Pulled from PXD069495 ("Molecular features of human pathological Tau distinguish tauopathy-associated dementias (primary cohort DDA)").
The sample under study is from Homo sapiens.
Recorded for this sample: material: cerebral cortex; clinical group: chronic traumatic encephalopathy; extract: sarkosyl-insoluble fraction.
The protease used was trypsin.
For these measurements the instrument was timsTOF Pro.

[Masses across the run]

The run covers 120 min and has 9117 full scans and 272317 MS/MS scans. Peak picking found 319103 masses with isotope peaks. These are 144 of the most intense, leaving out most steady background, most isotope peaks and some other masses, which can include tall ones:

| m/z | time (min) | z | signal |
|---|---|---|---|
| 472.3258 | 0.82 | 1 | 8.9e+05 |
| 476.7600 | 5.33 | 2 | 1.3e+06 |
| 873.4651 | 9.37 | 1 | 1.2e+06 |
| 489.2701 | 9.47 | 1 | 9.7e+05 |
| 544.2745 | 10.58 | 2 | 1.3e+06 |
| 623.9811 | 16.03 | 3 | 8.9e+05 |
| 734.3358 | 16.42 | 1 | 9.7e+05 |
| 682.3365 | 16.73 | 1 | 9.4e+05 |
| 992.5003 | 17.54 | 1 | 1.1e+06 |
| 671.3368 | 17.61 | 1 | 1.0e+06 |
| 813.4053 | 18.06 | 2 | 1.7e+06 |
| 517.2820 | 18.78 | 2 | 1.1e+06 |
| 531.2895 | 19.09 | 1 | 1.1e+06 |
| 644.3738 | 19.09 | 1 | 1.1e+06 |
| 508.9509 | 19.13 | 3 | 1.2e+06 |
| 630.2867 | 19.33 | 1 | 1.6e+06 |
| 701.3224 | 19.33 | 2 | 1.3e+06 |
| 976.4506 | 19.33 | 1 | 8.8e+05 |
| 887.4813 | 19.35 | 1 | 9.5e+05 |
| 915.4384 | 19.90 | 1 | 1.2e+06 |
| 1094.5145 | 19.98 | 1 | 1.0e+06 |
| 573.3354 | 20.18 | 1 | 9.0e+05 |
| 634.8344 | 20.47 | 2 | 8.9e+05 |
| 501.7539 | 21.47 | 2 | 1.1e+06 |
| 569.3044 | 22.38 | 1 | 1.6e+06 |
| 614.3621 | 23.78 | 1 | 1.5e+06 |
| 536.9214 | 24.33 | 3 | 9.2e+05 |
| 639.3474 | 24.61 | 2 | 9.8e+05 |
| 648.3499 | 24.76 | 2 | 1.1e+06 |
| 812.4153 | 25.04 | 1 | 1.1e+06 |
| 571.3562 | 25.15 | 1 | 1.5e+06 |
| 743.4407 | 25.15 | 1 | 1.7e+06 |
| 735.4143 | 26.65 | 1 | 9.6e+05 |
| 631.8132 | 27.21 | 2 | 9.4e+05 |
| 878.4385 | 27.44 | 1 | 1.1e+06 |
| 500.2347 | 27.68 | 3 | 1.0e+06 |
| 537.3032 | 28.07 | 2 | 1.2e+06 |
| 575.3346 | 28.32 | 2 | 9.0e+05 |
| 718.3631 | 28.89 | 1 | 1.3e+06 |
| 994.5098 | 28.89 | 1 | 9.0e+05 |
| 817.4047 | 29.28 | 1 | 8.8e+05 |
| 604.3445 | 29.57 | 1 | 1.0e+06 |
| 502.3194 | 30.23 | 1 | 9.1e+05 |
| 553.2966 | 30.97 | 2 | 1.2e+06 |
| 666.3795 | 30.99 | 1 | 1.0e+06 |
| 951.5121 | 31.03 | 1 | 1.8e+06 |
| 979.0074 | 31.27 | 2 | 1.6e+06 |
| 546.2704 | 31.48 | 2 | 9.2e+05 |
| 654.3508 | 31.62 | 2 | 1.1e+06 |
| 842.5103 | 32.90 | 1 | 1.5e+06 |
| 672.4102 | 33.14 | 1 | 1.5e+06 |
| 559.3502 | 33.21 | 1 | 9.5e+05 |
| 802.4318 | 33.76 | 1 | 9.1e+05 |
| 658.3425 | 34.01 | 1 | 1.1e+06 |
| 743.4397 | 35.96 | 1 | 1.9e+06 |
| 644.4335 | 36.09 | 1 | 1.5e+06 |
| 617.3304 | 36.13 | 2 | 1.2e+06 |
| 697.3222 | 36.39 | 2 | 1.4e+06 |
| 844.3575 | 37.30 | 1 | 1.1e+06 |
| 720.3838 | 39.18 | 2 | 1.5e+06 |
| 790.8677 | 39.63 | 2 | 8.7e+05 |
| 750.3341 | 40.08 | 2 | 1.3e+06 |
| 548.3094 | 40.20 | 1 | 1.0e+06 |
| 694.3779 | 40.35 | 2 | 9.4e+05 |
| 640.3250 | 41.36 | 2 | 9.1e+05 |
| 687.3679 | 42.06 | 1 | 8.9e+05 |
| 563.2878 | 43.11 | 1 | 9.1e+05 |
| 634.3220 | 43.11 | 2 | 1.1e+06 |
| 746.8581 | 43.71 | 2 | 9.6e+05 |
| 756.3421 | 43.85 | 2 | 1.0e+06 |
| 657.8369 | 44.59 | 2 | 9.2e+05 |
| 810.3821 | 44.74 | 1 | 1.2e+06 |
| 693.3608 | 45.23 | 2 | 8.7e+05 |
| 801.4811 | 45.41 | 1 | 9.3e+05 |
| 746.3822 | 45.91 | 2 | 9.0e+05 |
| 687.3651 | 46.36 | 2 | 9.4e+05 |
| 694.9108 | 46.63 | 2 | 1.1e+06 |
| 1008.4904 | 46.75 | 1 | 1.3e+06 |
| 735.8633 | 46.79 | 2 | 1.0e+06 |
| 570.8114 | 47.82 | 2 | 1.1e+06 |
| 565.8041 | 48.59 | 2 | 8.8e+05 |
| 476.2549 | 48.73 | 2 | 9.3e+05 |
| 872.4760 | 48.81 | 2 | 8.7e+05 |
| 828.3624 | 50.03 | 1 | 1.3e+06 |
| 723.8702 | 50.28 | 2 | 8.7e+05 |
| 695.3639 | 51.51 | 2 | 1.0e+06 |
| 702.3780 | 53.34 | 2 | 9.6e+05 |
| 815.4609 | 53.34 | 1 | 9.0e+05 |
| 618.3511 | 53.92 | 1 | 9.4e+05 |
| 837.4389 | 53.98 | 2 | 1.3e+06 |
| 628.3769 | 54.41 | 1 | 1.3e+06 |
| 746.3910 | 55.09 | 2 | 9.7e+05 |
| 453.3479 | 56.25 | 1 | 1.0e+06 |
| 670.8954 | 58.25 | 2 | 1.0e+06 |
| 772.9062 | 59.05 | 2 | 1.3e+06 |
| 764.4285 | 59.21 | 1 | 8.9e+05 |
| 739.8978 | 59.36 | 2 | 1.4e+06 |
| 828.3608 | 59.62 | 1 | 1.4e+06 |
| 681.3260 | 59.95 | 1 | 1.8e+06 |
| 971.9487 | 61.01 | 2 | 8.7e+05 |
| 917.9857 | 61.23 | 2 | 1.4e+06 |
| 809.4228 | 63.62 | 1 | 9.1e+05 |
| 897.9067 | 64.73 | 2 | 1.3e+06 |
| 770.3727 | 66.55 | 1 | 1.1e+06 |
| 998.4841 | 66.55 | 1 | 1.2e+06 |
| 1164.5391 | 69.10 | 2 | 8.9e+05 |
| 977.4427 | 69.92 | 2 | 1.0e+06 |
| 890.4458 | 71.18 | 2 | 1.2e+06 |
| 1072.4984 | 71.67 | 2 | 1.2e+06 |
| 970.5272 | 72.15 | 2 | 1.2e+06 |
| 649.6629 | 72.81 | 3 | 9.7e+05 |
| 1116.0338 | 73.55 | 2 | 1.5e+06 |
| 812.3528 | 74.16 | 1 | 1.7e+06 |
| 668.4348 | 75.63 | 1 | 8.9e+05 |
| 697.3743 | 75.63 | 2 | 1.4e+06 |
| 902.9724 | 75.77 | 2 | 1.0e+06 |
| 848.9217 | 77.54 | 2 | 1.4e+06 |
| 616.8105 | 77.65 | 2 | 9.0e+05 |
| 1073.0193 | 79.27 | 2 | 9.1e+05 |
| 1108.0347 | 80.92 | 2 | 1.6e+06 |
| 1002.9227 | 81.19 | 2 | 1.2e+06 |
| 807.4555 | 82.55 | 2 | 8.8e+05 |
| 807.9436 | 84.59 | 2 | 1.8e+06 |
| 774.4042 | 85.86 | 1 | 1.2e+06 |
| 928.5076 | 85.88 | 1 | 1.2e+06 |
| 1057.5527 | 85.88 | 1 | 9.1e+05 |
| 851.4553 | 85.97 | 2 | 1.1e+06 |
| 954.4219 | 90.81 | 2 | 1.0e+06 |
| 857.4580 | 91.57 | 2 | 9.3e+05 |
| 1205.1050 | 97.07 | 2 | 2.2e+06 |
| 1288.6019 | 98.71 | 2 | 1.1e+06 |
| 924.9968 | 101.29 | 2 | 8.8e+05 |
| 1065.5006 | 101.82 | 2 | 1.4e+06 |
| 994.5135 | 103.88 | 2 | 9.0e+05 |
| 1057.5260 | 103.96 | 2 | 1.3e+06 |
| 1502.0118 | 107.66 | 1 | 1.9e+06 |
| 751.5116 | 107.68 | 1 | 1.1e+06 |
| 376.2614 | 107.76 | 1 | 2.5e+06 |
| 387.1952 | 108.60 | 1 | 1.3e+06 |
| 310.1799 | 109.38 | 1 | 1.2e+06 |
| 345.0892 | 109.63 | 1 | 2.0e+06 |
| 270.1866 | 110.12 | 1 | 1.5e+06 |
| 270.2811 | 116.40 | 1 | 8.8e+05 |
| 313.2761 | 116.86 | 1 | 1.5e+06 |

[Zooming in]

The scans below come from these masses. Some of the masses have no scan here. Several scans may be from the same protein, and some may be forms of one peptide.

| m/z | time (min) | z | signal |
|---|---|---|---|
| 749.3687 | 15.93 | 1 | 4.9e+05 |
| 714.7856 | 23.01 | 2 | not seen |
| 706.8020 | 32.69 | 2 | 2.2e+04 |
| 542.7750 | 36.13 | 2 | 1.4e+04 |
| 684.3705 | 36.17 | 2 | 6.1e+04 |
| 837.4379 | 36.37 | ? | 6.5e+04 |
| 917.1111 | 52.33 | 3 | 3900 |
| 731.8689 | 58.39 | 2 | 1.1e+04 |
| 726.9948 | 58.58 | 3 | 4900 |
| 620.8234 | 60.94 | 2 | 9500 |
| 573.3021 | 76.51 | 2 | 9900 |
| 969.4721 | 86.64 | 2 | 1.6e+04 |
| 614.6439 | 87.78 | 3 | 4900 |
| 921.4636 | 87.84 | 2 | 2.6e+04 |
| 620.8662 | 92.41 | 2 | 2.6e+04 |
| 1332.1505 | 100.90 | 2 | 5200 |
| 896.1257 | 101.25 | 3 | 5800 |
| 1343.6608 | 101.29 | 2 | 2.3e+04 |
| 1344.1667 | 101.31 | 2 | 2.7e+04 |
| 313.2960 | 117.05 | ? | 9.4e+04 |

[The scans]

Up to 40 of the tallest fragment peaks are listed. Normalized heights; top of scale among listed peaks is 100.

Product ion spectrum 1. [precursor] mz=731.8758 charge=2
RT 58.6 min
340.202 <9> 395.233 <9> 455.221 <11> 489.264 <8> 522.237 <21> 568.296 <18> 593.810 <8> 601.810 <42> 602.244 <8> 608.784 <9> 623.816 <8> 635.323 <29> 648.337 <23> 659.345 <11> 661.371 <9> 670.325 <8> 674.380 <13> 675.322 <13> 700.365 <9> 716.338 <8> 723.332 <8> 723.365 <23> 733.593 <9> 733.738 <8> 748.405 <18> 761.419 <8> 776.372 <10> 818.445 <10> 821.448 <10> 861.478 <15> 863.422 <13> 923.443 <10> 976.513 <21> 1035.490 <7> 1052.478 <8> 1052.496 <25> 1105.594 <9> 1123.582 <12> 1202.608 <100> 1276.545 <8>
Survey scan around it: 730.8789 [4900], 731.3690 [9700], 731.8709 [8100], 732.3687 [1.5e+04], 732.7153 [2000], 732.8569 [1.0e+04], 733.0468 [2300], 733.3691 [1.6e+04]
Proposed sequence: IM[Oxidation]PEDIIINC[Propionamide]SK (99%)
What each peak is:
340.202 <9>(unassigned) 395.233 <9>(unassigned) 455.221 <11>(unassigned) 489.264 <8>(unassigned) 522.237 <21>(y4) 568.296 <18>(PEDII internal) 593.810 <8>(unassigned) 601.810 <42>(y10^2) 602.244 <8>(b5) 608.784 <9>(unassigned) 623.816 <8>(unassigned) 635.323 <29>(y5) 648.337 <23>(unassigned) 659.345 <11>(unassigned) 661.371 <9>(unassigned) 670.325 <8>(unassigned) 674.380 <13>(unassigned) 675.322 <13>(y11^2) 700.365 <9>(unassigned) 716.338 <8>(unassigned) 723.332 <8>(unassigned) 723.365 <23>(parent-NH3^2) 733.593 <9>(unassigned) 733.738 <8>(unassigned) 748.405 <18>(y6) 761.419 <8>(unassigned) 776.372 <10>(unassigned) 818.445 <10>(unassigned) 821.448 <10>(unassigned) 861.478 <15>(y7) 863.422 <13>(unassigned) 923.443 <10>(unassigned) 976.513 <21>(y8) 1035.490 <7>(unassigned) 1052.478 <8>(unassigned) 1052.496 <25>(unassigned) 1105.594 <9>(unassigned) 1123.582 <12>(unassigned) 1202.608 <100>(y10) 1276.545 <8>(unassigned)

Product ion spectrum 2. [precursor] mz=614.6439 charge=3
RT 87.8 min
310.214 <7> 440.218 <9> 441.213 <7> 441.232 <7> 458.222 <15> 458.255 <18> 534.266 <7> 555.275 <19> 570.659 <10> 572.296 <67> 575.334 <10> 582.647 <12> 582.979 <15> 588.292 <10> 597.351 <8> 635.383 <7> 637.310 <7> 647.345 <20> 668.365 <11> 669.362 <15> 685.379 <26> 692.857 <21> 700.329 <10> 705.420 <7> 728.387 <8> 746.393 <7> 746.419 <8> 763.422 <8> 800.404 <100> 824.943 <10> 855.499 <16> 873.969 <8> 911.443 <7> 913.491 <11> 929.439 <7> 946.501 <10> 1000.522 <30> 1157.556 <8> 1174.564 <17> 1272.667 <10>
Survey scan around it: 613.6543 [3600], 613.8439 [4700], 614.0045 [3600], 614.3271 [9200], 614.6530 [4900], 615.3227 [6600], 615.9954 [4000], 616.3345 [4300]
Proposed sequence: NITEPLC[Propionamide]SLDINWPR (99%)
What each peak is:
310.214 <7>(unassigned) 440.218 <9>(b4-H2O) 441.213 <7>(unassigned) 441.232 <7>(ITEP internal) 458.222 <15>(b4) 458.255 <18>(y3) 534.266 <7>(unassigned) 555.275 <19>(b5) 570.659 <10>(unassigned) 572.296 <67>(y4) 575.334 <10>(unassigned) 582.647 <12>(unassigned) 582.979 <15>(unassigned) 588.292 <10>(unassigned) 597.351 <8>(unassigned) 635.383 <7>(unassigned) 637.310 <7>(unassigned) 647.345 <20>(unassigned) 668.365 <11>(b6) 669.362 <15>(unassigned) 685.379 <26>(y5) 692.857 <21>(y11^2) 700.329 <10>(unassigned) 705.420 <7>(unassigned) 728.387 <8>(unassigned) 746.393 <7>(unassigned) 746.419 <8>(unassigned) 763.422 <8>(unassigned) 800.404 <100>(y6) 824.943 <10>(unassigned) 855.499 <16>(unassigned) 873.969 <8>(unassigned) 911.443 <7>(unassigned) 913.491 <11>(y7) 929.439 <7>(b8) 946.501 <10>(unassigned) 1000.522 <30>(y8) 1157.556 <8>(b10) 1174.564 <17>(y9) 1272.667 <10>(unassigned)

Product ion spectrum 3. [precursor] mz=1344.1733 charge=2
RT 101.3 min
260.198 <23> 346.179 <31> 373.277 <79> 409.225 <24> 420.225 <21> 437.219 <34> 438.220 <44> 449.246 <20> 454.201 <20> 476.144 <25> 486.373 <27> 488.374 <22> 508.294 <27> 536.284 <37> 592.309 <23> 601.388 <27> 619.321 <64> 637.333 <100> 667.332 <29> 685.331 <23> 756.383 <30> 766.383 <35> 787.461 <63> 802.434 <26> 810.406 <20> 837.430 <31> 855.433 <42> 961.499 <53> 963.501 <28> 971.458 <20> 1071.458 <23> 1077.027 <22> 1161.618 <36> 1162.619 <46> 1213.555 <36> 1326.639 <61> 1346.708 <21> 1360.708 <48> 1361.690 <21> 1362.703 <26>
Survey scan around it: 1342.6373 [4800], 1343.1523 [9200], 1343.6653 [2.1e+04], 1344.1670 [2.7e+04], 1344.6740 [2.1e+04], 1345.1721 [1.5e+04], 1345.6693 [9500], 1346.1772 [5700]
Proposed sequence: AFAFVTFADDQIAQSLC[Propionamide]GEDLIIK with an M+1 precursor (80%) or AFAFVTFADDQIAQ[Deamidated]SLC[Propionamide]GEDLIIK (5%)
What each peak is (best match):
260.198 <23>(y2) 346.179 <31>(unassigned) 373.277 <79>(y3) 409.225 <24>(a4) 420.225 <21>(unassigned) 437.219 <34>(b4) 438.220 <44>(unassigned) 449.246 <20>(unassigned) 454.201 <20>(unassigned) 476.144 <25>(C[Propionamide]GED internal) 486.373 <27>(y4) 488.374 <22>(unassigned) 508.294 <27>(a5) 536.284 <37>(b5) 592.309 <23>(unassigned) 601.388 <27>(y5) 619.321 <64>(b6-H2O) 637.333 <100>(b6) 667.332 <29>(unassigned) 685.331 <23>(unassigned) 756.383 <30>(unassigned) 766.383 <35>(b7-H2O) 787.461 <63>(y7) 802.434 <26>(unassigned) 810.406 <20>(unassigned) 837.430 <31>(b8-H2O) 855.433 <42>(b8) 961.499 <53>(y8) 963.501 <28>(unassigned) 971.458 <20>(unassigned) 1071.458 <23>(unassigned) 1077.027 <22>(unassigned) 1161.618 <36>(y10) 1162.619 <46>(y10 M+1) 1213.555 <36>(b11) 1326.639 <61>(b12) 1346.708 <21>(unassigned) 1360.708 <48>(y12) 1361.690 <21>(unassigned) 1362.703 <26>(unassigned)

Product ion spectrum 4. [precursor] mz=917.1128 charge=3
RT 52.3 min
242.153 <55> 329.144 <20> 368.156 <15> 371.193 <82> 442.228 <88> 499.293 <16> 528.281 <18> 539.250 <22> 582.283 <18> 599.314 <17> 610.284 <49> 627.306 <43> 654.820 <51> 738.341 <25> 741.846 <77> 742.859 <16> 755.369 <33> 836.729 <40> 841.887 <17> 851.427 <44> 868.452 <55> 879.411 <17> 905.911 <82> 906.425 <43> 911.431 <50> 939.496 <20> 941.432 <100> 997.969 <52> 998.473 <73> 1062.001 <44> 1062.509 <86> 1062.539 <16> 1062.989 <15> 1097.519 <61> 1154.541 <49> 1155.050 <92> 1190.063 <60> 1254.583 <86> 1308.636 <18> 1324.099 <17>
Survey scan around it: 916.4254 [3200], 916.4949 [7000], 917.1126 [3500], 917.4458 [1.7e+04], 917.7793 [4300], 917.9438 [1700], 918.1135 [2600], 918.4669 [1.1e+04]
Proposed sequence: LQEANAQLAEQAC[Propionamide]PHDVEMTPVQR (90%)
What each peak is:
242.153 <55>(b2) 329.144 <20>(QEA internal) 368.156 <15>(unassigned) 371.193 <82>(b3) 442.228 <88>(b4) 499.293 <16>(y4) 528.281 <18>(unassigned) 539.250 <22>(b5-NH3) 582.283 <18>(unassigned) 599.314 <17>(a6) 610.284 <49>(b6-NH3) 627.306 <43>(b6) 654.820 <51>(y11^2) 738.341 <25>(b7-NH3) 741.846 <77>(y12^2) 742.859 <16>(unassigned) 755.369 <33>(b7) 836.729 <40>(y22^3) 841.887 <17>(unassigned) 851.427 <44>(b8-NH3) 868.452 <55>(b8) 879.411 <17>(y23^3) 905.911 <82>(y15^2) 906.425 <43>(unassigned) 911.431 <50>(parent-NH3^3) 939.496 <20>(b9) 941.432 <100>(y16^2) 997.969 <52>(y17^2) 998.473 <73>(y17^2 M+1) 1062.001 <44>(y18^2) 1062.509 <86>(y18^2 M+1) 1062.539 <16>(unassigned) 1062.989 <15>(unassigned) 1097.519 <61>(y19^2) 1154.541 <49>(y20^2) 1155.050 <92>(y20^2 M+1) 1190.063 <60>(y21^2) 1254.583 <86>(y22^2) 1308.636 <18>(y11) 1324.099 <17>(unassigned)

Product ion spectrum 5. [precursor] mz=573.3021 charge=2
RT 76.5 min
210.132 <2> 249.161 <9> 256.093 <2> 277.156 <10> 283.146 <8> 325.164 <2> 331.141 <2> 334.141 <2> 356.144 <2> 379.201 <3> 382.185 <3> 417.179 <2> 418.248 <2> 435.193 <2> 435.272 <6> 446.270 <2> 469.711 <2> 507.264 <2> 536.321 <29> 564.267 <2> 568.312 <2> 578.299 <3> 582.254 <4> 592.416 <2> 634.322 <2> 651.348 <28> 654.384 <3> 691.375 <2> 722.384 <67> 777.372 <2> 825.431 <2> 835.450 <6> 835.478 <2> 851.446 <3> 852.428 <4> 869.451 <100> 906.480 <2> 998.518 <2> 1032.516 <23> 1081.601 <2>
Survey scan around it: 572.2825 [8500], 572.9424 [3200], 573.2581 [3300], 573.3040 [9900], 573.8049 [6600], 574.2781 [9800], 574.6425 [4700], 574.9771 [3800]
Proposed sequence: LYFADTFLR (99%)
What each peak is:
210.132 <2>(unassigned) 249.161 <9>(a2) 256.093 <2>(unassigned) 277.156 <10>(b2) 283.146 <8>(unassigned) 325.164 <2>(unassigned) 331.141 <2>(unassigned) 334.141 <2>(FAD internal) 356.144 <2>(unassigned) 379.201 <3>(unassigned) 382.185 <3>(unassigned) 417.179 <2>(unassigned) 418.248 <2>(y3-NH3) 435.193 <2>(unassigned) 435.272 <6>(y3) 446.270 <2>(unassigned) 469.711 <2>(unassigned) 507.264 <2>(unassigned) 536.321 <29>(y4) 564.267 <2>(unassigned) 568.312 <2>(unassigned) 578.299 <3>(unassigned) 582.254 <4>(unassigned) 592.416 <2>(unassigned) 634.322 <2>(y5-NH3) 651.348 <28>(y5) 654.384 <3>(unassigned) 691.375 <2>(unassigned) 722.384 <67>(y6) 777.372 <2>(unassigned) 825.431 <2>(unassigned) 835.450 <6>(unassigned) 835.478 <2>(unassigned) 851.446 <3>(y7-H2O) 852.428 <4>(y7-NH3) 869.451 <100>(y7) 906.480 <2>(unassigned) 998.518 <2>(unassigned) 1032.516 <23>(y8) 1081.601 <2>(unassigned)

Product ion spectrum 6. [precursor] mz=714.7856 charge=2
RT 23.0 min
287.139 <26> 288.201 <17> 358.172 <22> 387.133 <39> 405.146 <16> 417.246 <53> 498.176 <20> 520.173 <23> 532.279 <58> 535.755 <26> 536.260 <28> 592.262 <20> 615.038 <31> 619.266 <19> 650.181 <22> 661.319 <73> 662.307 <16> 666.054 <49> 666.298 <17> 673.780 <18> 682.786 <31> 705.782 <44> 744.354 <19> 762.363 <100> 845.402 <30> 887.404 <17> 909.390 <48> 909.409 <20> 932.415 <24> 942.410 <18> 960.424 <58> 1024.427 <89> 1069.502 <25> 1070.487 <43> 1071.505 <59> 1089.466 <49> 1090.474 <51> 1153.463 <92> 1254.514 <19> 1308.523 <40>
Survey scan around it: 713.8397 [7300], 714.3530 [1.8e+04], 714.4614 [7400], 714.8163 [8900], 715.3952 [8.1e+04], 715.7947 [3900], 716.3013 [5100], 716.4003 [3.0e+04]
Proposed sequence: C[Propionamide]TEDM[Oxidation]TEDELR (99%)
What each peak is:
287.139 <26>(unassigned) 288.201 <17>(y2) 358.172 <22>(unassigned) 387.133 <39>(b3-H2O) 405.146 <16>(b3) 417.246 <53>(y3) 498.176 <20>(unassigned) 520.173 <23>(b4) 532.279 <58>(y4) 535.755 <26>(unassigned) 536.260 <28>(unassigned) 592.262 <20>(unassigned) 615.038 <31>(unassigned) 619.266 <19>(unassigned) 650.181 <22>(unassigned) 661.319 <73>(y5) 662.307 <16>(unassigned) 666.054 <49>(unassigned) 666.298 <17>(unassigned) 673.780 <18>(unassigned) 682.786 <31>(parent-CH4SO^2) 705.782 <44>(parent-H2O^2) 744.354 <19>(y6-H2O) 762.363 <100>(y6) 845.402 <30>(y7-CH4SO) 887.404 <17>(unassigned) 909.390 <48>(y7) 909.409 <20>(unassigned) 932.415 <24>(unassigned) 942.410 <18>(unassigned) 960.424 <58>(y8-CH4SO) 1024.427 <89>(y8) 1069.502 <25>(unassigned) 1070.487 <43>(unassigned) 1071.505 <59>(unassigned) 1089.466 <49>(y9-CH4SO) 1090.474 <51>(y9-CH4SO M+1) 1153.463 <92>(y9) 1254.514 <19>(y10) 1308.523 <40>(unassigned)

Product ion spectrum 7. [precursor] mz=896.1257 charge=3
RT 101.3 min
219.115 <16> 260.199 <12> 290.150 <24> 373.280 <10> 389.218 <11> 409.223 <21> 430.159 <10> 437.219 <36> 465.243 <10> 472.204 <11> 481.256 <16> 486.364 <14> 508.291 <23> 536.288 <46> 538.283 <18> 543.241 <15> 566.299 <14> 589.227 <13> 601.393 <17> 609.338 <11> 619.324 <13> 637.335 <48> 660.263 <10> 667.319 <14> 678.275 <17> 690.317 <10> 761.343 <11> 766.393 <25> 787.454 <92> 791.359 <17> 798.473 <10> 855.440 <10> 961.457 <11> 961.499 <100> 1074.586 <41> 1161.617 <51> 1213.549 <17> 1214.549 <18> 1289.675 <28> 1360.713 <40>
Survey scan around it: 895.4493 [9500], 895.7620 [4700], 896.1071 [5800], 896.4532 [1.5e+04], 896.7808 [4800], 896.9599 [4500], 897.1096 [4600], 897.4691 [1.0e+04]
Proposed sequence: AFAFVTFADDQIAQSLC[Propionamide]GEDLIIK (99%)
What each peak is:
219.115 <16>(b2) 260.199 <12>(y2) 290.150 <24>(b3) 373.280 <10>(y3) 389.218 <11>(unassigned) 409.223 <21>(a4) 430.159 <10>(ADDQ internal) 437.219 <36>(b4) 465.243 <10>(unassigned) 472.204 <11>(DDQI internal) 481.256 <16>(y8^2) 486.364 <14>(y4) 508.291 <23>(a5) 536.288 <46>(b5) 538.283 <18>(unassigned) 543.241 <15>(unassigned) 566.299 <14>(unassigned) 589.227 <13>(unassigned) 601.393 <17>(y5) 609.338 <11>(a6) 619.324 <13>(b6-H2O) 637.335 <48>(b6) 660.263 <10>(unassigned) 667.319 <14>(unassigned) 678.275 <17>(unassigned) 690.317 <10>(unassigned) 761.343 <11>(unassigned) 766.393 <25>(b7-H2O) 787.454 <92>(y7) 791.359 <17>(unassigned) 798.473 <10>(unassigned) 855.440 <10>(b8) 961.457 <11>(unassigned) 961.499 <100>(y8) 1074.586 <41>(y9) 1161.617 <51>(y10) 1213.549 <17>(b11) 1214.549 <18>(b11 M+1) 1289.675 <28>(y11) 1360.713 <40>(y12)

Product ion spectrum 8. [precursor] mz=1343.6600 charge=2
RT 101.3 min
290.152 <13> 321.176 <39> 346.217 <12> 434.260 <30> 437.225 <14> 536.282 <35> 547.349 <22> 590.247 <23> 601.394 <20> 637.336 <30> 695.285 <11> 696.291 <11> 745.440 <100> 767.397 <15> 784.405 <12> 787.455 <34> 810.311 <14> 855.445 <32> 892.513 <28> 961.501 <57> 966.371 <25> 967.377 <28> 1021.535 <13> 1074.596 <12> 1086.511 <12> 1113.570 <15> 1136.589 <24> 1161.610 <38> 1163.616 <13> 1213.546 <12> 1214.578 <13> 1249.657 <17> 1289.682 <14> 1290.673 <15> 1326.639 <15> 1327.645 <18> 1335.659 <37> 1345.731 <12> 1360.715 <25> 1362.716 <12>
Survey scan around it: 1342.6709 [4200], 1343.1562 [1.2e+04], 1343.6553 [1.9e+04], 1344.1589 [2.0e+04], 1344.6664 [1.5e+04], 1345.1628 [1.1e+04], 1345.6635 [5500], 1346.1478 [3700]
The same neutral mass as scan 7, in a different charge state and at about the same time. The peaks in common include scan 7's b11, y5, y7, y8, y9, y10, y11 and y12.
Proposed sequence: AFAFVTFADDQIAQSLC[Propionamide]GEDLIIK (90%)
What each peak is:
290.152 <13>(b3) 321.176 <39>(unassigned) 346.217 <12>(unassigned) 434.260 <30>(unassigned) 437.225 <14>(b4) 536.282 <35>(b5) 547.349 <22>(unassigned) 590.247 <23>(unassigned) 601.394 <20>(y5) 637.336 <30>(b6) 695.285 <11>(unassigned) 696.291 <11>(unassigned) 745.440 <100>(unassigned) 767.397 <15>(unassigned) 784.405 <12>(b7) 787.455 <34>(y7) 810.311 <14>(unassigned) 855.445 <32>(b8) 892.513 <28>(unassigned) 961.501 <57>(y8) 966.371 <25>(unassigned) 967.377 <28>(unassigned) 1021.535 <13>(unassigned) 1074.596 <12>(y9) 1086.511 <12>(unassigned) 1113.570 <15>(unassigned) 1136.589 <24>(unassigned) 1161.610 <38>(y10) 1163.616 <13>(unassigned) 1213.546 <12>(b11) 1214.578 <13>(unassigned) 1249.657 <17>(unassigned) 1289.682 <14>(y11) 1290.673 <15>(unassigned) 1326.639 <15>(b12) 1327.645 <18>(b12 M+1) 1335.659 <37>(unassigned) 1345.731 <12>(unassigned) 1360.715 <25>(y12) 1362.716 <12>(unassigned)
Probably co-isolated: ETETFSDSSPIEIIDEFPTLISSK [z=2] - 321.176 -> y3, 434.260 -> y4, 547.349 -> y5, 695.285 -> b6, 892.513 -> y8, 1136.589 -> y10

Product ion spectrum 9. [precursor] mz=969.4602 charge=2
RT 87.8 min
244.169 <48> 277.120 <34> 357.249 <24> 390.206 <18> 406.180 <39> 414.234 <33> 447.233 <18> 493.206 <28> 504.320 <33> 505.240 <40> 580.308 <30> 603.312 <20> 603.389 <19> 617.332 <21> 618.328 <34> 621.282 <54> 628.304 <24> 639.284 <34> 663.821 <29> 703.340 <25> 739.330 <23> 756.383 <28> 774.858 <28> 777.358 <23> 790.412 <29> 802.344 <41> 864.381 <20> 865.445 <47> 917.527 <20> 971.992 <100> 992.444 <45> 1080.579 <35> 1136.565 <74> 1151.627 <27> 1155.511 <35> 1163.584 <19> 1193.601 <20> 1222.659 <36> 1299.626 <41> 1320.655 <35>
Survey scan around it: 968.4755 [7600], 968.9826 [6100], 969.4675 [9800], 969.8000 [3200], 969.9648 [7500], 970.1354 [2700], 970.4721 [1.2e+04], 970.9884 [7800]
Proposed sequence: EFFSQYGDVM[Oxidation]DVFIPK (99%)
What each peak is:
244.169 <48>(y2) 277.120 <34>(b2) 357.249 <24>(y3) 390.206 <18>(unassigned) 406.180 <39>(b3-H2O) 414.234 <33>(unassigned) 447.233 <18>(unassigned) 493.206 <28>(b4-H2O) 504.320 <33>(y4) 505.240 <40>(unassigned) 580.308 <30>(unassigned) 603.312 <20>(unassigned) 603.389 <19>(y5) 617.332 <21>(unassigned) 618.328 <34>(unassigned) 621.282 <54>(unassigned) 628.304 <24>(unassigned) 639.284 <34>(b5) 663.821 <29>(unassigned) 703.340 <25>(unassigned) 739.330 <23>(unassigned) 756.383 <28>(unassigned) 774.858 <28>(unassigned) 777.358 <23>(unassigned) 790.412 <29>(unassigned) 802.344 <41>(b6) 864.381 <20>(unassigned) 865.445 <47>(y7) 917.527 <20>(unassigned) 971.992 <100>(unassigned) 992.444 <45>(unassigned) 1080.579 <35>(unassigned) 1136.565 <74>(y10) 1151.627 <27>(unassigned) 1155.511 <35>(unassigned) 1163.584 <19>(unassigned) 1193.601 <20>(unassigned) 1222.659 <36>(unassigned) 1299.626 <41>(y11) 1320.655 <35>(unassigned)

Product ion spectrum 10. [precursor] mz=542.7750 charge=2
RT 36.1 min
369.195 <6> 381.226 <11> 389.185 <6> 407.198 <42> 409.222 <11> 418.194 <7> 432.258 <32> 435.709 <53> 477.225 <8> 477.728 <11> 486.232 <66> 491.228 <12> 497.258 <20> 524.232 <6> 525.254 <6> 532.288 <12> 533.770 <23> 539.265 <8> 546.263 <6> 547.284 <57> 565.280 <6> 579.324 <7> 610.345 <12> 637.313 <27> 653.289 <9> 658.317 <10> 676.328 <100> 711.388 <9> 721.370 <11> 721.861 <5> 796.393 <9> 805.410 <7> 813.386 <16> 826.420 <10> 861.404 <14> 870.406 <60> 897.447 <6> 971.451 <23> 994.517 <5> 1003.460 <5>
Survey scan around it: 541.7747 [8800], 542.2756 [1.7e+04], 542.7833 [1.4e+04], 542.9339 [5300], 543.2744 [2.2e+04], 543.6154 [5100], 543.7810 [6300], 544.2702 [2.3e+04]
Proposed sequence: LTGHEDGTVR (99%)
What each peak is:
369.195 <6>(unassigned) 381.226 <11>(a4) 389.185 <6>(unassigned) 407.198 <42>(y7^2) 409.222 <11>(b4) 418.194 <7>(unassigned) 432.258 <32>(y4) 435.709 <53>(y8^2) 477.225 <8>(y9-H2O^2) 477.728 <11>(unassigned) 486.232 <66>(y9^2) 491.228 <12>(unassigned) 497.258 <20>(unassigned) 524.232 <6>(unassigned) 525.254 <6>(unassigned) 532.288 <12>(unassigned) 533.770 <23>(parent-H2O^2) 539.265 <8>(unassigned) 546.263 <6>(unassigned) 547.284 <57>(y5) 565.280 <6>(unassigned) 579.324 <7>(unassigned) 610.345 <12>(unassigned) 637.313 <27>(unassigned) 653.289 <9>(b6) 658.317 <10>(y6-H2O) 676.328 <100>(y6) 711.388 <9>(unassigned) 721.370 <11>(unassigned) 721.861 <5>(unassigned) 796.393 <9>(unassigned) 805.410 <7>(unassigned) 813.386 <16>(y7) 826.420 <10>(unassigned) 861.404 <14>(unassigned) 870.406 <60>(y8) 897.447 <6>(unassigned) 971.451 <23>(y9) 994.517 <5>(unassigned) 1003.460 <5>(unassigned)

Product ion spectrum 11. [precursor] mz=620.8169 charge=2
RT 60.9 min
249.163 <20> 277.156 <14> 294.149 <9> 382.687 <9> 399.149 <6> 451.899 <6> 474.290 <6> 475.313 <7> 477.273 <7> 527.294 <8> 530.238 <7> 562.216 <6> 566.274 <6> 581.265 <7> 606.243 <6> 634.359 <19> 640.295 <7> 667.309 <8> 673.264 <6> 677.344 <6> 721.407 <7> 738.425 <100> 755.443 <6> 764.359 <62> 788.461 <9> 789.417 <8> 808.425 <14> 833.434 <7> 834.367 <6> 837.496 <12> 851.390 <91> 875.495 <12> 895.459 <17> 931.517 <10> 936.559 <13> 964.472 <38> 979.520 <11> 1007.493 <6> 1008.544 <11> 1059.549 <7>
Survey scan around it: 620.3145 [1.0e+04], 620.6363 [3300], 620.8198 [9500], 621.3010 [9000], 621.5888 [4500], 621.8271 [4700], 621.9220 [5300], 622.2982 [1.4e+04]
Proposed sequence: YLISPSEFER (85%)
What each peak is:
249.163 <20>(a2) 277.156 <14>(b2) 294.149 <9>(unassigned) 382.687 <9>(y6^2) 399.149 <6>(unassigned) 451.899 <6>(unassigned) 474.290 <6>(unassigned) 475.313 <7>(unassigned) 477.273 <7>(b4) 527.294 <8>(unassigned) 530.238 <7>(unassigned) 562.216 <6>(unassigned) 566.274 <6>(unassigned) 581.265 <7>(unassigned) 606.243 <6>(unassigned) 634.359 <19>(unassigned) 640.295 <7>(unassigned) 667.309 <8>(y5) 673.264 <6>(unassigned) 677.344 <6>(unassigned) 721.407 <7>(unassigned) 738.425 <100>(unassigned) 755.443 <6>(unassigned) 764.359 <62>(y6) 788.461 <9>(unassigned) 789.417 <8>(unassigned) 808.425 <14>(unassigned) 833.434 <7>(unassigned) 834.367 <6>(y7-NH3) 837.496 <12>(unassigned) 851.390 <91>(y7) 875.495 <12>(unassigned) 895.459 <17>(unassigned) 931.517 <10>(unassigned) 936.559 <13>(unassigned) 964.472 <38>(y8) 979.520 <11>(unassigned) 1007.493 <6>(unassigned) 1008.544 <11>(unassigned) 1059.549 <7>(y9-H2O)

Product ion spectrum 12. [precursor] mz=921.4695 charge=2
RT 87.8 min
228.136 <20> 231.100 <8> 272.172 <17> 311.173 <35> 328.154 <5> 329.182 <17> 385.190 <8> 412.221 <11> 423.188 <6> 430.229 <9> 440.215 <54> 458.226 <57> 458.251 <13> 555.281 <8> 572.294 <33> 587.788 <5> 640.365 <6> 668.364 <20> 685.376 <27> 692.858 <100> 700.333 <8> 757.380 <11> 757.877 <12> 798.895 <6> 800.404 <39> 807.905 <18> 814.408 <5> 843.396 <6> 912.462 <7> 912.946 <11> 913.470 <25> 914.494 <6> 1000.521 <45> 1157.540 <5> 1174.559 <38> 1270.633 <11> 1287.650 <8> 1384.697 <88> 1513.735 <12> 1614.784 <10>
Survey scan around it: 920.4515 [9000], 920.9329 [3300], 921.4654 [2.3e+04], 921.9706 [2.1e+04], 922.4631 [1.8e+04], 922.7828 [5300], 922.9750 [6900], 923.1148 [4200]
Same neutral mass as scan 2, at another charge and at about the same time. Recurring here: scan 2's b10, y3, y4, y5, y6, y8, y9 and y11^2.
Proposed sequence: NITEPLC[Propionamide]SLDINWPR (99%)
What each peak is:
228.136 <20>(b2) 231.100 <8>(unassigned) 272.172 <17>(y2) 311.173 <35>(b3-H2O) 328.154 <5>(unassigned) 329.182 <17>(b3) 385.190 <8>(PLC[Propionamide] internal) 412.221 <11>(unassigned) 423.188 <6>(unassigned) 430.229 <9>(a4) 440.215 <54>(b4-H2O) 458.226 <57>(b4) 458.251 <13>(y3) 555.281 <8>(b5) 572.294 <33>(y4) 587.788 <5>(y9^2) 640.365 <6>(a6) 668.364 <20>(b6) 685.376 <27>(y5) 692.858 <100>(y11^2) 700.333 <8>(PLC[Propionamide]SLD internal) 757.380 <11>(y12^2) 757.877 <12>(y12^2 M+1) 798.895 <6>(y13-H2O^2) 800.404 <39>(y6) 807.905 <18>(y13^2) 814.408 <5>(unassigned) 843.396 <6>(unassigned) 912.462 <7>(parent-H2O^2) 912.946 <11>(parent-NH3^2) 913.470 <25>(unassigned) 914.494 <6>(unassigned) 1000.521 <45>(y8) 1157.540 <5>(b10) 1174.559 <38>(y9) 1270.633 <11>(b11) 1287.650 <8>(y10) 1384.697 <88>(b12) 1513.735 <12>(y12) 1614.784 <10>(y13)

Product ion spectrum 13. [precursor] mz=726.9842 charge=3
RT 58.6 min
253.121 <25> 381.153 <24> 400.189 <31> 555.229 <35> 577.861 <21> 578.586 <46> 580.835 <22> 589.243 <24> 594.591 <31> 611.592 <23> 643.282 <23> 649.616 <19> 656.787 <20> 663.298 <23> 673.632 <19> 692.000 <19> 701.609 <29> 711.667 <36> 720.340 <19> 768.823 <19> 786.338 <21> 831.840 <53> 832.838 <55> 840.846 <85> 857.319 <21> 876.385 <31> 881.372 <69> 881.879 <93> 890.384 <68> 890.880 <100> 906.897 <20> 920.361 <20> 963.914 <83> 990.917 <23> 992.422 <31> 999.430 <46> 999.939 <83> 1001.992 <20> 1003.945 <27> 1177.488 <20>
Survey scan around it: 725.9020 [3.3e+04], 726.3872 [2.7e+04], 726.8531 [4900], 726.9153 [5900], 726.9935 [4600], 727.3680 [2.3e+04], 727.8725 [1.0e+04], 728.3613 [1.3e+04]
Proposed sequence: DGAHHGPTM[Oxidation]WAGTNSGSVFAY (75%) or DGAHHGP[Oxidation]TMWAGTNSGSVFAY (10%)
What each peak is (best match):
253.121 <25>(y2) 381.153 <24>(b4) 400.189 <31>(y3) 555.229 <35>(unassigned) 577.861 <21>(unassigned) 578.586 <46>(unassigned) 580.835 <22>(unassigned) 589.243 <24>(b11^2) 594.591 <31>(unassigned) 611.592 <23>(unassigned) 643.282 <23>(unassigned) 649.616 <19>(unassigned) 656.787 <20>(unassigned) 663.298 <23>(unassigned) 673.632 <19>(unassigned) 692.000 <19>(unassigned) 701.609 <29>(unassigned) 711.667 <36>(unassigned) 720.340 <19>(unassigned) 768.823 <19>(b15^2) 786.338 <21>(unassigned) 831.840 <53>(b17-H2O^2) 832.838 <55>(unassigned) 840.846 <85>(b17^2) 857.319 <21>(unassigned) 876.385 <31>(unassigned) 881.372 <69>(b18-H2O^2) 881.879 <93>(b18-NH3^2) 890.384 <68>(b18^2) 890.880 <100>(y17-H2O^2) 906.897 <20>(unassigned) 920.361 <20>(b9) 963.914 <83>(b19^2) 990.917 <23>(b20-NH3^2) 992.422 <31>(unassigned) 999.430 <46>(b20^2) 999.939 <83>(b20^2 M+1) 1001.992 <20>(unassigned) 1003.945 <27>(y19^2) 1177.488 <20>(b11)

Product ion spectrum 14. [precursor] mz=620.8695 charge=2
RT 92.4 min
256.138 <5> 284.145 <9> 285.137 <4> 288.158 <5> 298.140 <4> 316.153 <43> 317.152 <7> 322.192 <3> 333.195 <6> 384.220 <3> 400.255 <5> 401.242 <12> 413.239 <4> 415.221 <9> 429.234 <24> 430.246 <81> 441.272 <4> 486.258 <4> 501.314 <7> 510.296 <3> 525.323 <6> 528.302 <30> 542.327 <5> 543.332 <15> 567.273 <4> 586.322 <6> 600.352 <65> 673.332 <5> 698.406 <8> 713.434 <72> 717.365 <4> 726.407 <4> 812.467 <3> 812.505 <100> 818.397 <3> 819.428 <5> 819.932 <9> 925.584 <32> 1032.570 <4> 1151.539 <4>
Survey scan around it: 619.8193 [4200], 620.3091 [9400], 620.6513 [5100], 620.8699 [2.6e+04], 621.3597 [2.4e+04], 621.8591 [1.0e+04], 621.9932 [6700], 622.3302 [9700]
Proposed sequence: SDLIVLGLPWK (99%)
What each peak is:
256.138 <5>(unassigned) 284.145 <9>(unassigned) 285.137 <4>(unassigned) 288.158 <5>(a3) 298.140 <4>(b3-H2O) 316.153 <43>(b3) 317.152 <7>(unassigned) 322.192 <3>(unassigned) 333.195 <6>(y2) 384.220 <3>(unassigned) 400.255 <5>(unassigned) 401.242 <12>(a4) 413.239 <4>(unassigned) 415.221 <9>(unassigned) 429.234 <24>(b4) 430.246 <81>(y3) 441.272 <4>(DLIV internal) 486.258 <4>(unassigned) 501.314 <7>(unassigned) 510.296 <3>(b5-H2O) 525.323 <6>(y4-H2O) 528.302 <30>(b5) 542.327 <5>(unassigned) 543.332 <15>(y4) 567.273 <4>(unassigned) 586.322 <6>(unassigned) 600.352 <65>(y5) 673.332 <5>(unassigned) 698.406 <8>(b7) 713.434 <72>(y6) 717.365 <4>(unassigned) 726.407 <4>(unassigned) 812.467 <3>(unassigned) 812.505 <100>(y7) 818.397 <3>(unassigned) 819.428 <5>(unassigned) 819.932 <9>(unassigned) 925.584 <32>(y8) 1032.570 <4>(unassigned) 1151.539 <4>(unassigned)

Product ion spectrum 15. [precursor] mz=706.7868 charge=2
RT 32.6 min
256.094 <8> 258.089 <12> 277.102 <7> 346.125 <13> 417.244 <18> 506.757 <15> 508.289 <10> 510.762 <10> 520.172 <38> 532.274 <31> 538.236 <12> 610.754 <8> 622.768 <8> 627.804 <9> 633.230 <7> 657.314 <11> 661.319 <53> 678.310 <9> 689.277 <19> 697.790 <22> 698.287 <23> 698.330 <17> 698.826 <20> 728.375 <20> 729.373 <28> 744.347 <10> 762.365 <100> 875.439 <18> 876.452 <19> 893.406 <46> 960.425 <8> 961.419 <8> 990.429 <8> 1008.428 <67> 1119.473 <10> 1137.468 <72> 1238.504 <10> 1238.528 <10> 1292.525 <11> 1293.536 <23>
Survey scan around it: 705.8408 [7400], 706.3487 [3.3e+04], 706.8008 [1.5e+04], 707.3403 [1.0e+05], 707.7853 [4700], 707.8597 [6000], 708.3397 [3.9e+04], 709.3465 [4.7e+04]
Against scan 6, the neutral mass is about 16.00 Da lighter. The peaks in common include scan 6's b4, y3, y4, y5 and y6. Moved by the same mass: scan 6's y7 to 893.406, y8 to 1008.428, y9 to 1137.468, y10 to 1238.528.
Proposed sequence: C[Propionamide]TEDMTEDELR (99%)
What each peak is:
256.094 <8>(unassigned) 258.089 <12>(b2-H2O) 277.102 <7>(unassigned) 346.125 <13>(TED internal) 417.244 <18>(y3) 506.757 <15>(unassigned) 508.289 <10>(unassigned) 510.762 <10>(unassigned) 520.172 <38>(b4) 532.274 <31>(y4) 538.236 <12>(unassigned) 610.754 <8>(y10-H2O^2) 622.768 <8>(unassigned) 627.804 <9>(unassigned) 633.230 <7>(unassigned) 657.314 <11>(unassigned) 661.319 <53>(y5) 678.310 <9>(unassigned) 689.277 <19>(unassigned) 697.790 <22>(parent-H2O^2) 698.287 <23>(parent-NH3^2) 698.330 <17>(unassigned) 698.826 <20>(unassigned) 728.375 <20>(unassigned) 729.373 <28>(unassigned) 744.347 <10>(y6-H2O) 762.365 <100>(y6) 875.439 <18>(unassigned) 876.452 <19>(unassigned) 893.406 <46>(y7) 960.425 <8>(unassigned) 961.419 <8>(unassigned) 990.429 <8>(y8-H2O) 1008.428 <67>(y8) 1119.473 <10>(y9-H2O) 1137.468 <72>(y9) 1238.504 <10>(unassigned) 1238.528 <10>(y10) 1292.525 <11>(unassigned) 1293.536 <23>(unassigned)

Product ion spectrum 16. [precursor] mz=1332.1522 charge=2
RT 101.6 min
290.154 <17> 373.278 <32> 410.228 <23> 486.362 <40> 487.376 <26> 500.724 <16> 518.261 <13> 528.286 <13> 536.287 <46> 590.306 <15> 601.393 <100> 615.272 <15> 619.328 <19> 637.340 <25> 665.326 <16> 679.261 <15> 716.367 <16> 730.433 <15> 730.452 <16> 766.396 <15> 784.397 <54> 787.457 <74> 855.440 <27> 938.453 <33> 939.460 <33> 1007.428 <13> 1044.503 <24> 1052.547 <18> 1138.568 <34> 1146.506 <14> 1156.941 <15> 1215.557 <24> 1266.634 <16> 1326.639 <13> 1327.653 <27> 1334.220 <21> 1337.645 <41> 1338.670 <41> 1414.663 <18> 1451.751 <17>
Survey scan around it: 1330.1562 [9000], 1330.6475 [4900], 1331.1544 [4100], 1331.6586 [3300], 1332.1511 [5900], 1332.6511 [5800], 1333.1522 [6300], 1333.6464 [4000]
Compared with scan 8, this peptide measures about 23.02 Da lighter. Shared peaks include that scan's b3, b5, b6, b7, b8, b12, y5 and y7.
Proposed sequence: AFAFVTFADDQIAQSLC[Trioxidation]GEDLIIK (90%)
What each peak is:
290.154 <17>(b3) 373.278 <32>(y3) 410.228 <23>(unassigned) 486.362 <40>(y4) 487.376 <26>(unassigned) 500.724 <16>(unassigned) 518.261 <13>(unassigned) 528.286 <13>(unassigned) 536.287 <46>(b5) 590.306 <15>(unassigned) 601.393 <100>(y5) 615.272 <15>(unassigned) 619.328 <19>(b6-H2O) 637.340 <25>(b6) 665.326 <16>(unassigned) 679.261 <15>(unassigned) 716.367 <16>(unassigned) 730.433 <15>(y6) 730.452 <16>(unassigned) 766.396 <15>(b7-H2O) 784.397 <54>(b7) 787.457 <74>(y7) 855.440 <27>(b8) 938.453 <33>(y8) 939.460 <33>(y8 M+1) 1007.428 <13>(unassigned) 1044.503 <24>(unassigned) 1052.547 <18>(unassigned) 1138.568 <34>(y10) 1146.506 <14>(unassigned) 1156.941 <15>(unassigned) 1215.557 <24>(unassigned) 1266.634 <16>(y11) 1326.639 <13>(b12) 1327.653 <27>(unassigned) 1334.220 <21>(unassigned) 1337.645 <41>(y12) 1338.670 <41>(unassigned) 1414.663 <18>(unassigned) 1451.751 <17>(unassigned)

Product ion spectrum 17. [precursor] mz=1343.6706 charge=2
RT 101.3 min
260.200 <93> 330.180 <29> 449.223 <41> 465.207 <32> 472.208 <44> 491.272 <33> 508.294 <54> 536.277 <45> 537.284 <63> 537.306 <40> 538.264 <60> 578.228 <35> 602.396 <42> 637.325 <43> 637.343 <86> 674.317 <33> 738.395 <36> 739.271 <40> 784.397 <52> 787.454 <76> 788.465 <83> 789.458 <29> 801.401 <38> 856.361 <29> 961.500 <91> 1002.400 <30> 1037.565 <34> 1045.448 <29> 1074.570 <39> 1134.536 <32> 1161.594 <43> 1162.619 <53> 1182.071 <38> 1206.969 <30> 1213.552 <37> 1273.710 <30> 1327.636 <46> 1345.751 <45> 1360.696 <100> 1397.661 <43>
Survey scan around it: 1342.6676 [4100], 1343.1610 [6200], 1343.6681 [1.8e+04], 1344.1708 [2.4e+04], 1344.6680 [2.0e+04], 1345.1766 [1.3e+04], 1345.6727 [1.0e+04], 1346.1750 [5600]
The same precursor as scan 8 and at about the same time. Recurring here: scan 8's b5, b6, b7, b11, y7, y8 and y12.
Proposed sequence: AFAFVTFADDQIAQSLC[Propionamide]GEDLIIK (90%)
What each peak is:
260.200 <93>(y2) 330.180 <29>(unassigned) 449.223 <41>(unassigned) 465.207 <32>(unassigned) 472.208 <44>(unassigned) 491.272 <33>(unassigned) 508.294 <54>(unassigned) 536.277 <45>(b5) 537.284 <63>(unassigned) 537.306 <40>(unassigned) 538.264 <60>(unassigned) 578.228 <35>(unassigned) 602.396 <42>(unassigned) 637.325 <43>(unassigned) 637.343 <86>(b6) 674.317 <33>(unassigned) 738.395 <36>(unassigned) 739.271 <40>(unassigned) 784.397 <52>(b7) 787.454 <76>(y7) 788.465 <83>(unassigned) 789.458 <29>(unassigned) 801.401 <38>(unassigned) 856.361 <29>(unassigned) 961.500 <91>(y8) 1002.400 <30>(unassigned) 1037.565 <34>(unassigned) 1045.448 <29>(unassigned) 1074.570 <39>(y9) 1134.536 <32>(unassigned) 1161.594 <43>(unassigned) 1162.619 <53>(unassigned) 1182.071 <38>(unassigned) 1206.969 <30>(unassigned) 1213.552 <37>(b11) 1273.710 <30>(unassigned) 1327.636 <46>(unassigned) 1345.751 <45>(unassigned) 1360.696 <100>(y12) 1397.661 <43>(b13)

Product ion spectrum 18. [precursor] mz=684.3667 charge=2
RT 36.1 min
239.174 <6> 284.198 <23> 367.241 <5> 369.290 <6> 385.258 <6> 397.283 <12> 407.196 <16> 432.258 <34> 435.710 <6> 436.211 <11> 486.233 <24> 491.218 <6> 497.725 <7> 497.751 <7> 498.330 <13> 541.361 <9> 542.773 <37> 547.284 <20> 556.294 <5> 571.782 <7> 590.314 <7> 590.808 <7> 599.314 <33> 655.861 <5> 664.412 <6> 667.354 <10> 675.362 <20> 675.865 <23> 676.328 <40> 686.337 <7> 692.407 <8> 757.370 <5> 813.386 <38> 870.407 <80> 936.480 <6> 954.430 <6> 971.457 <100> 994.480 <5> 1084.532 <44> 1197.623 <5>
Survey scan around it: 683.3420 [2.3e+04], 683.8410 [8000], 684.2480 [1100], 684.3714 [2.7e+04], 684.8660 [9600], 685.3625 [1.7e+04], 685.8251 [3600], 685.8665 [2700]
Compared with scan 10, the neutral mass is about 283.18 Da heavier. Recurring here: scan 10's y5, y6, y7, y7^2, y8, y8^2, y9 and y9^2. Shifted by that mass: that scan's b4 to 692.407 (b7 here), b6 to 936.480 (b9 here).
Proposed sequence: GLLLTGHEDGTVR (99%)
What each peak is:
239.174 <6>(unassigned) 284.198 <23>(b3) 367.241 <5>(unassigned) 369.290 <6>(a4) 385.258 <6>(unassigned) 397.283 <12>(b4) 407.196 <16>(y7^2) 432.258 <34>(y4) 435.710 <6>(y8^2) 436.211 <11>(unassigned) 486.233 <24>(y9^2) 491.218 <6>(unassigned) 497.725 <7>(unassigned) 497.751 <7>(unassigned) 498.330 <13>(b5) 541.361 <9>(unassigned) 542.773 <37>(y10^2) 547.284 <20>(y5) 556.294 <5>(unassigned) 571.782 <7>(unassigned) 590.314 <7>(y11-H2O^2) 590.808 <7>(y11-NH3^2) 599.314 <33>(y11^2) 655.861 <5>(y12^2) 664.412 <6>(a7) 667.354 <10>(unassigned) 675.362 <20>(parent-H2O^2) 675.865 <23>(parent-H2O^2 M+1) 676.328 <40>(y6) 686.337 <7>(unassigned) 692.407 <8>(b7) 757.370 <5>(unassigned) 813.386 <38>(y7) 870.407 <80>(y8) 936.480 <6>(b9) 954.430 <6>(y9-NH3) 971.457 <100>(y9) 994.480 <5>(unassigned) 1084.532 <44>(y10) 1197.623 <5>(y11)

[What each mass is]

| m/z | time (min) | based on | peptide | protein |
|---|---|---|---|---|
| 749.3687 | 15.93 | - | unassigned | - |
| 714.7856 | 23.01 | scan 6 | C[Propionamide]TEDM[Oxidation]TEDELR | TARDBP |
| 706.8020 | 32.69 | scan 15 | C[Propionamide]TEDMTEDELR | TARDBP |
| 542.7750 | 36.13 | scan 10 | LTGHEDGTVR | LLGL1 (or a close relative) |
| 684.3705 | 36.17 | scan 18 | GLLLTGHEDGTVR | LLGL1 |
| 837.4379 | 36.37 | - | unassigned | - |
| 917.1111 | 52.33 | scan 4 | LQEANAQLAEQAC[Propionamide]PHDVEMTPVQR | LLGL1 |
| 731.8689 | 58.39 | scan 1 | IM[Oxidation]PEDIIINC[Propionamide]SK | TOP1 |
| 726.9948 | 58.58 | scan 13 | DGAHHGPTM[Oxidation]WAGTNSGSVFAY (site uncertain) | LLGL1 |
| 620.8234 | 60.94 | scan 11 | YLISPSEFER | LLGL1 (or a close relative) |
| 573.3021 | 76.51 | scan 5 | LYFADTFLR | LLGL1 |
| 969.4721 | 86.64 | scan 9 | EFFSQYGDVM[Oxidation]DVFIPK | TARDBP |
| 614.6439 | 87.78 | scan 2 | NITEPLC[Propionamide]SLDINWPR | LLGL1 |
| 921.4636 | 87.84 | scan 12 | NITEPLC[Propionamide]SLDINWPR | LLGL1 |
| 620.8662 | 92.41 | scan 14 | SDLIVLGLPWK | TARDBP |
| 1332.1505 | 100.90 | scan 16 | AFAFVTFADDQIAQSLC[Trioxidation]GEDLIIK | TARDBP |
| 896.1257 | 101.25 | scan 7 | AFAFVTFADDQIAQSLC[Propionamide]GEDLIIK | TARDBP |
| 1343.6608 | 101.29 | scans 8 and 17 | AFAFVTFADDQIAQSLC[Propionamide]GEDLIIK | TARDBP |
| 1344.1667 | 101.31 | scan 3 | AFAFVTFADDQIAQSLC[Propionamide]GEDLIIK with an M+1 precursor (uncertain) | TARDBP |
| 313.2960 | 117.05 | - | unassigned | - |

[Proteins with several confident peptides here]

- Scans 2, 4, 5, 10, 11, 12, 13 and 18: 7 peptides of Lethal(2) giant larvae protein homolog 1 (LLGL1, Q15334). These scans cover residues 446-458, 685-708, 726-755, 925-934 and 941-955 of its 1064 residues. 2 of the peptides could also come from a close relative.
- Scans 3, 6, 7, 8, 9, 14, 15, 16 and 17: 4 peptides of TAR DNA-binding protein 43 (TARDBP, Q13148). These scans cover residues 104-114, 198-224 and 228-251 of its 414 residues.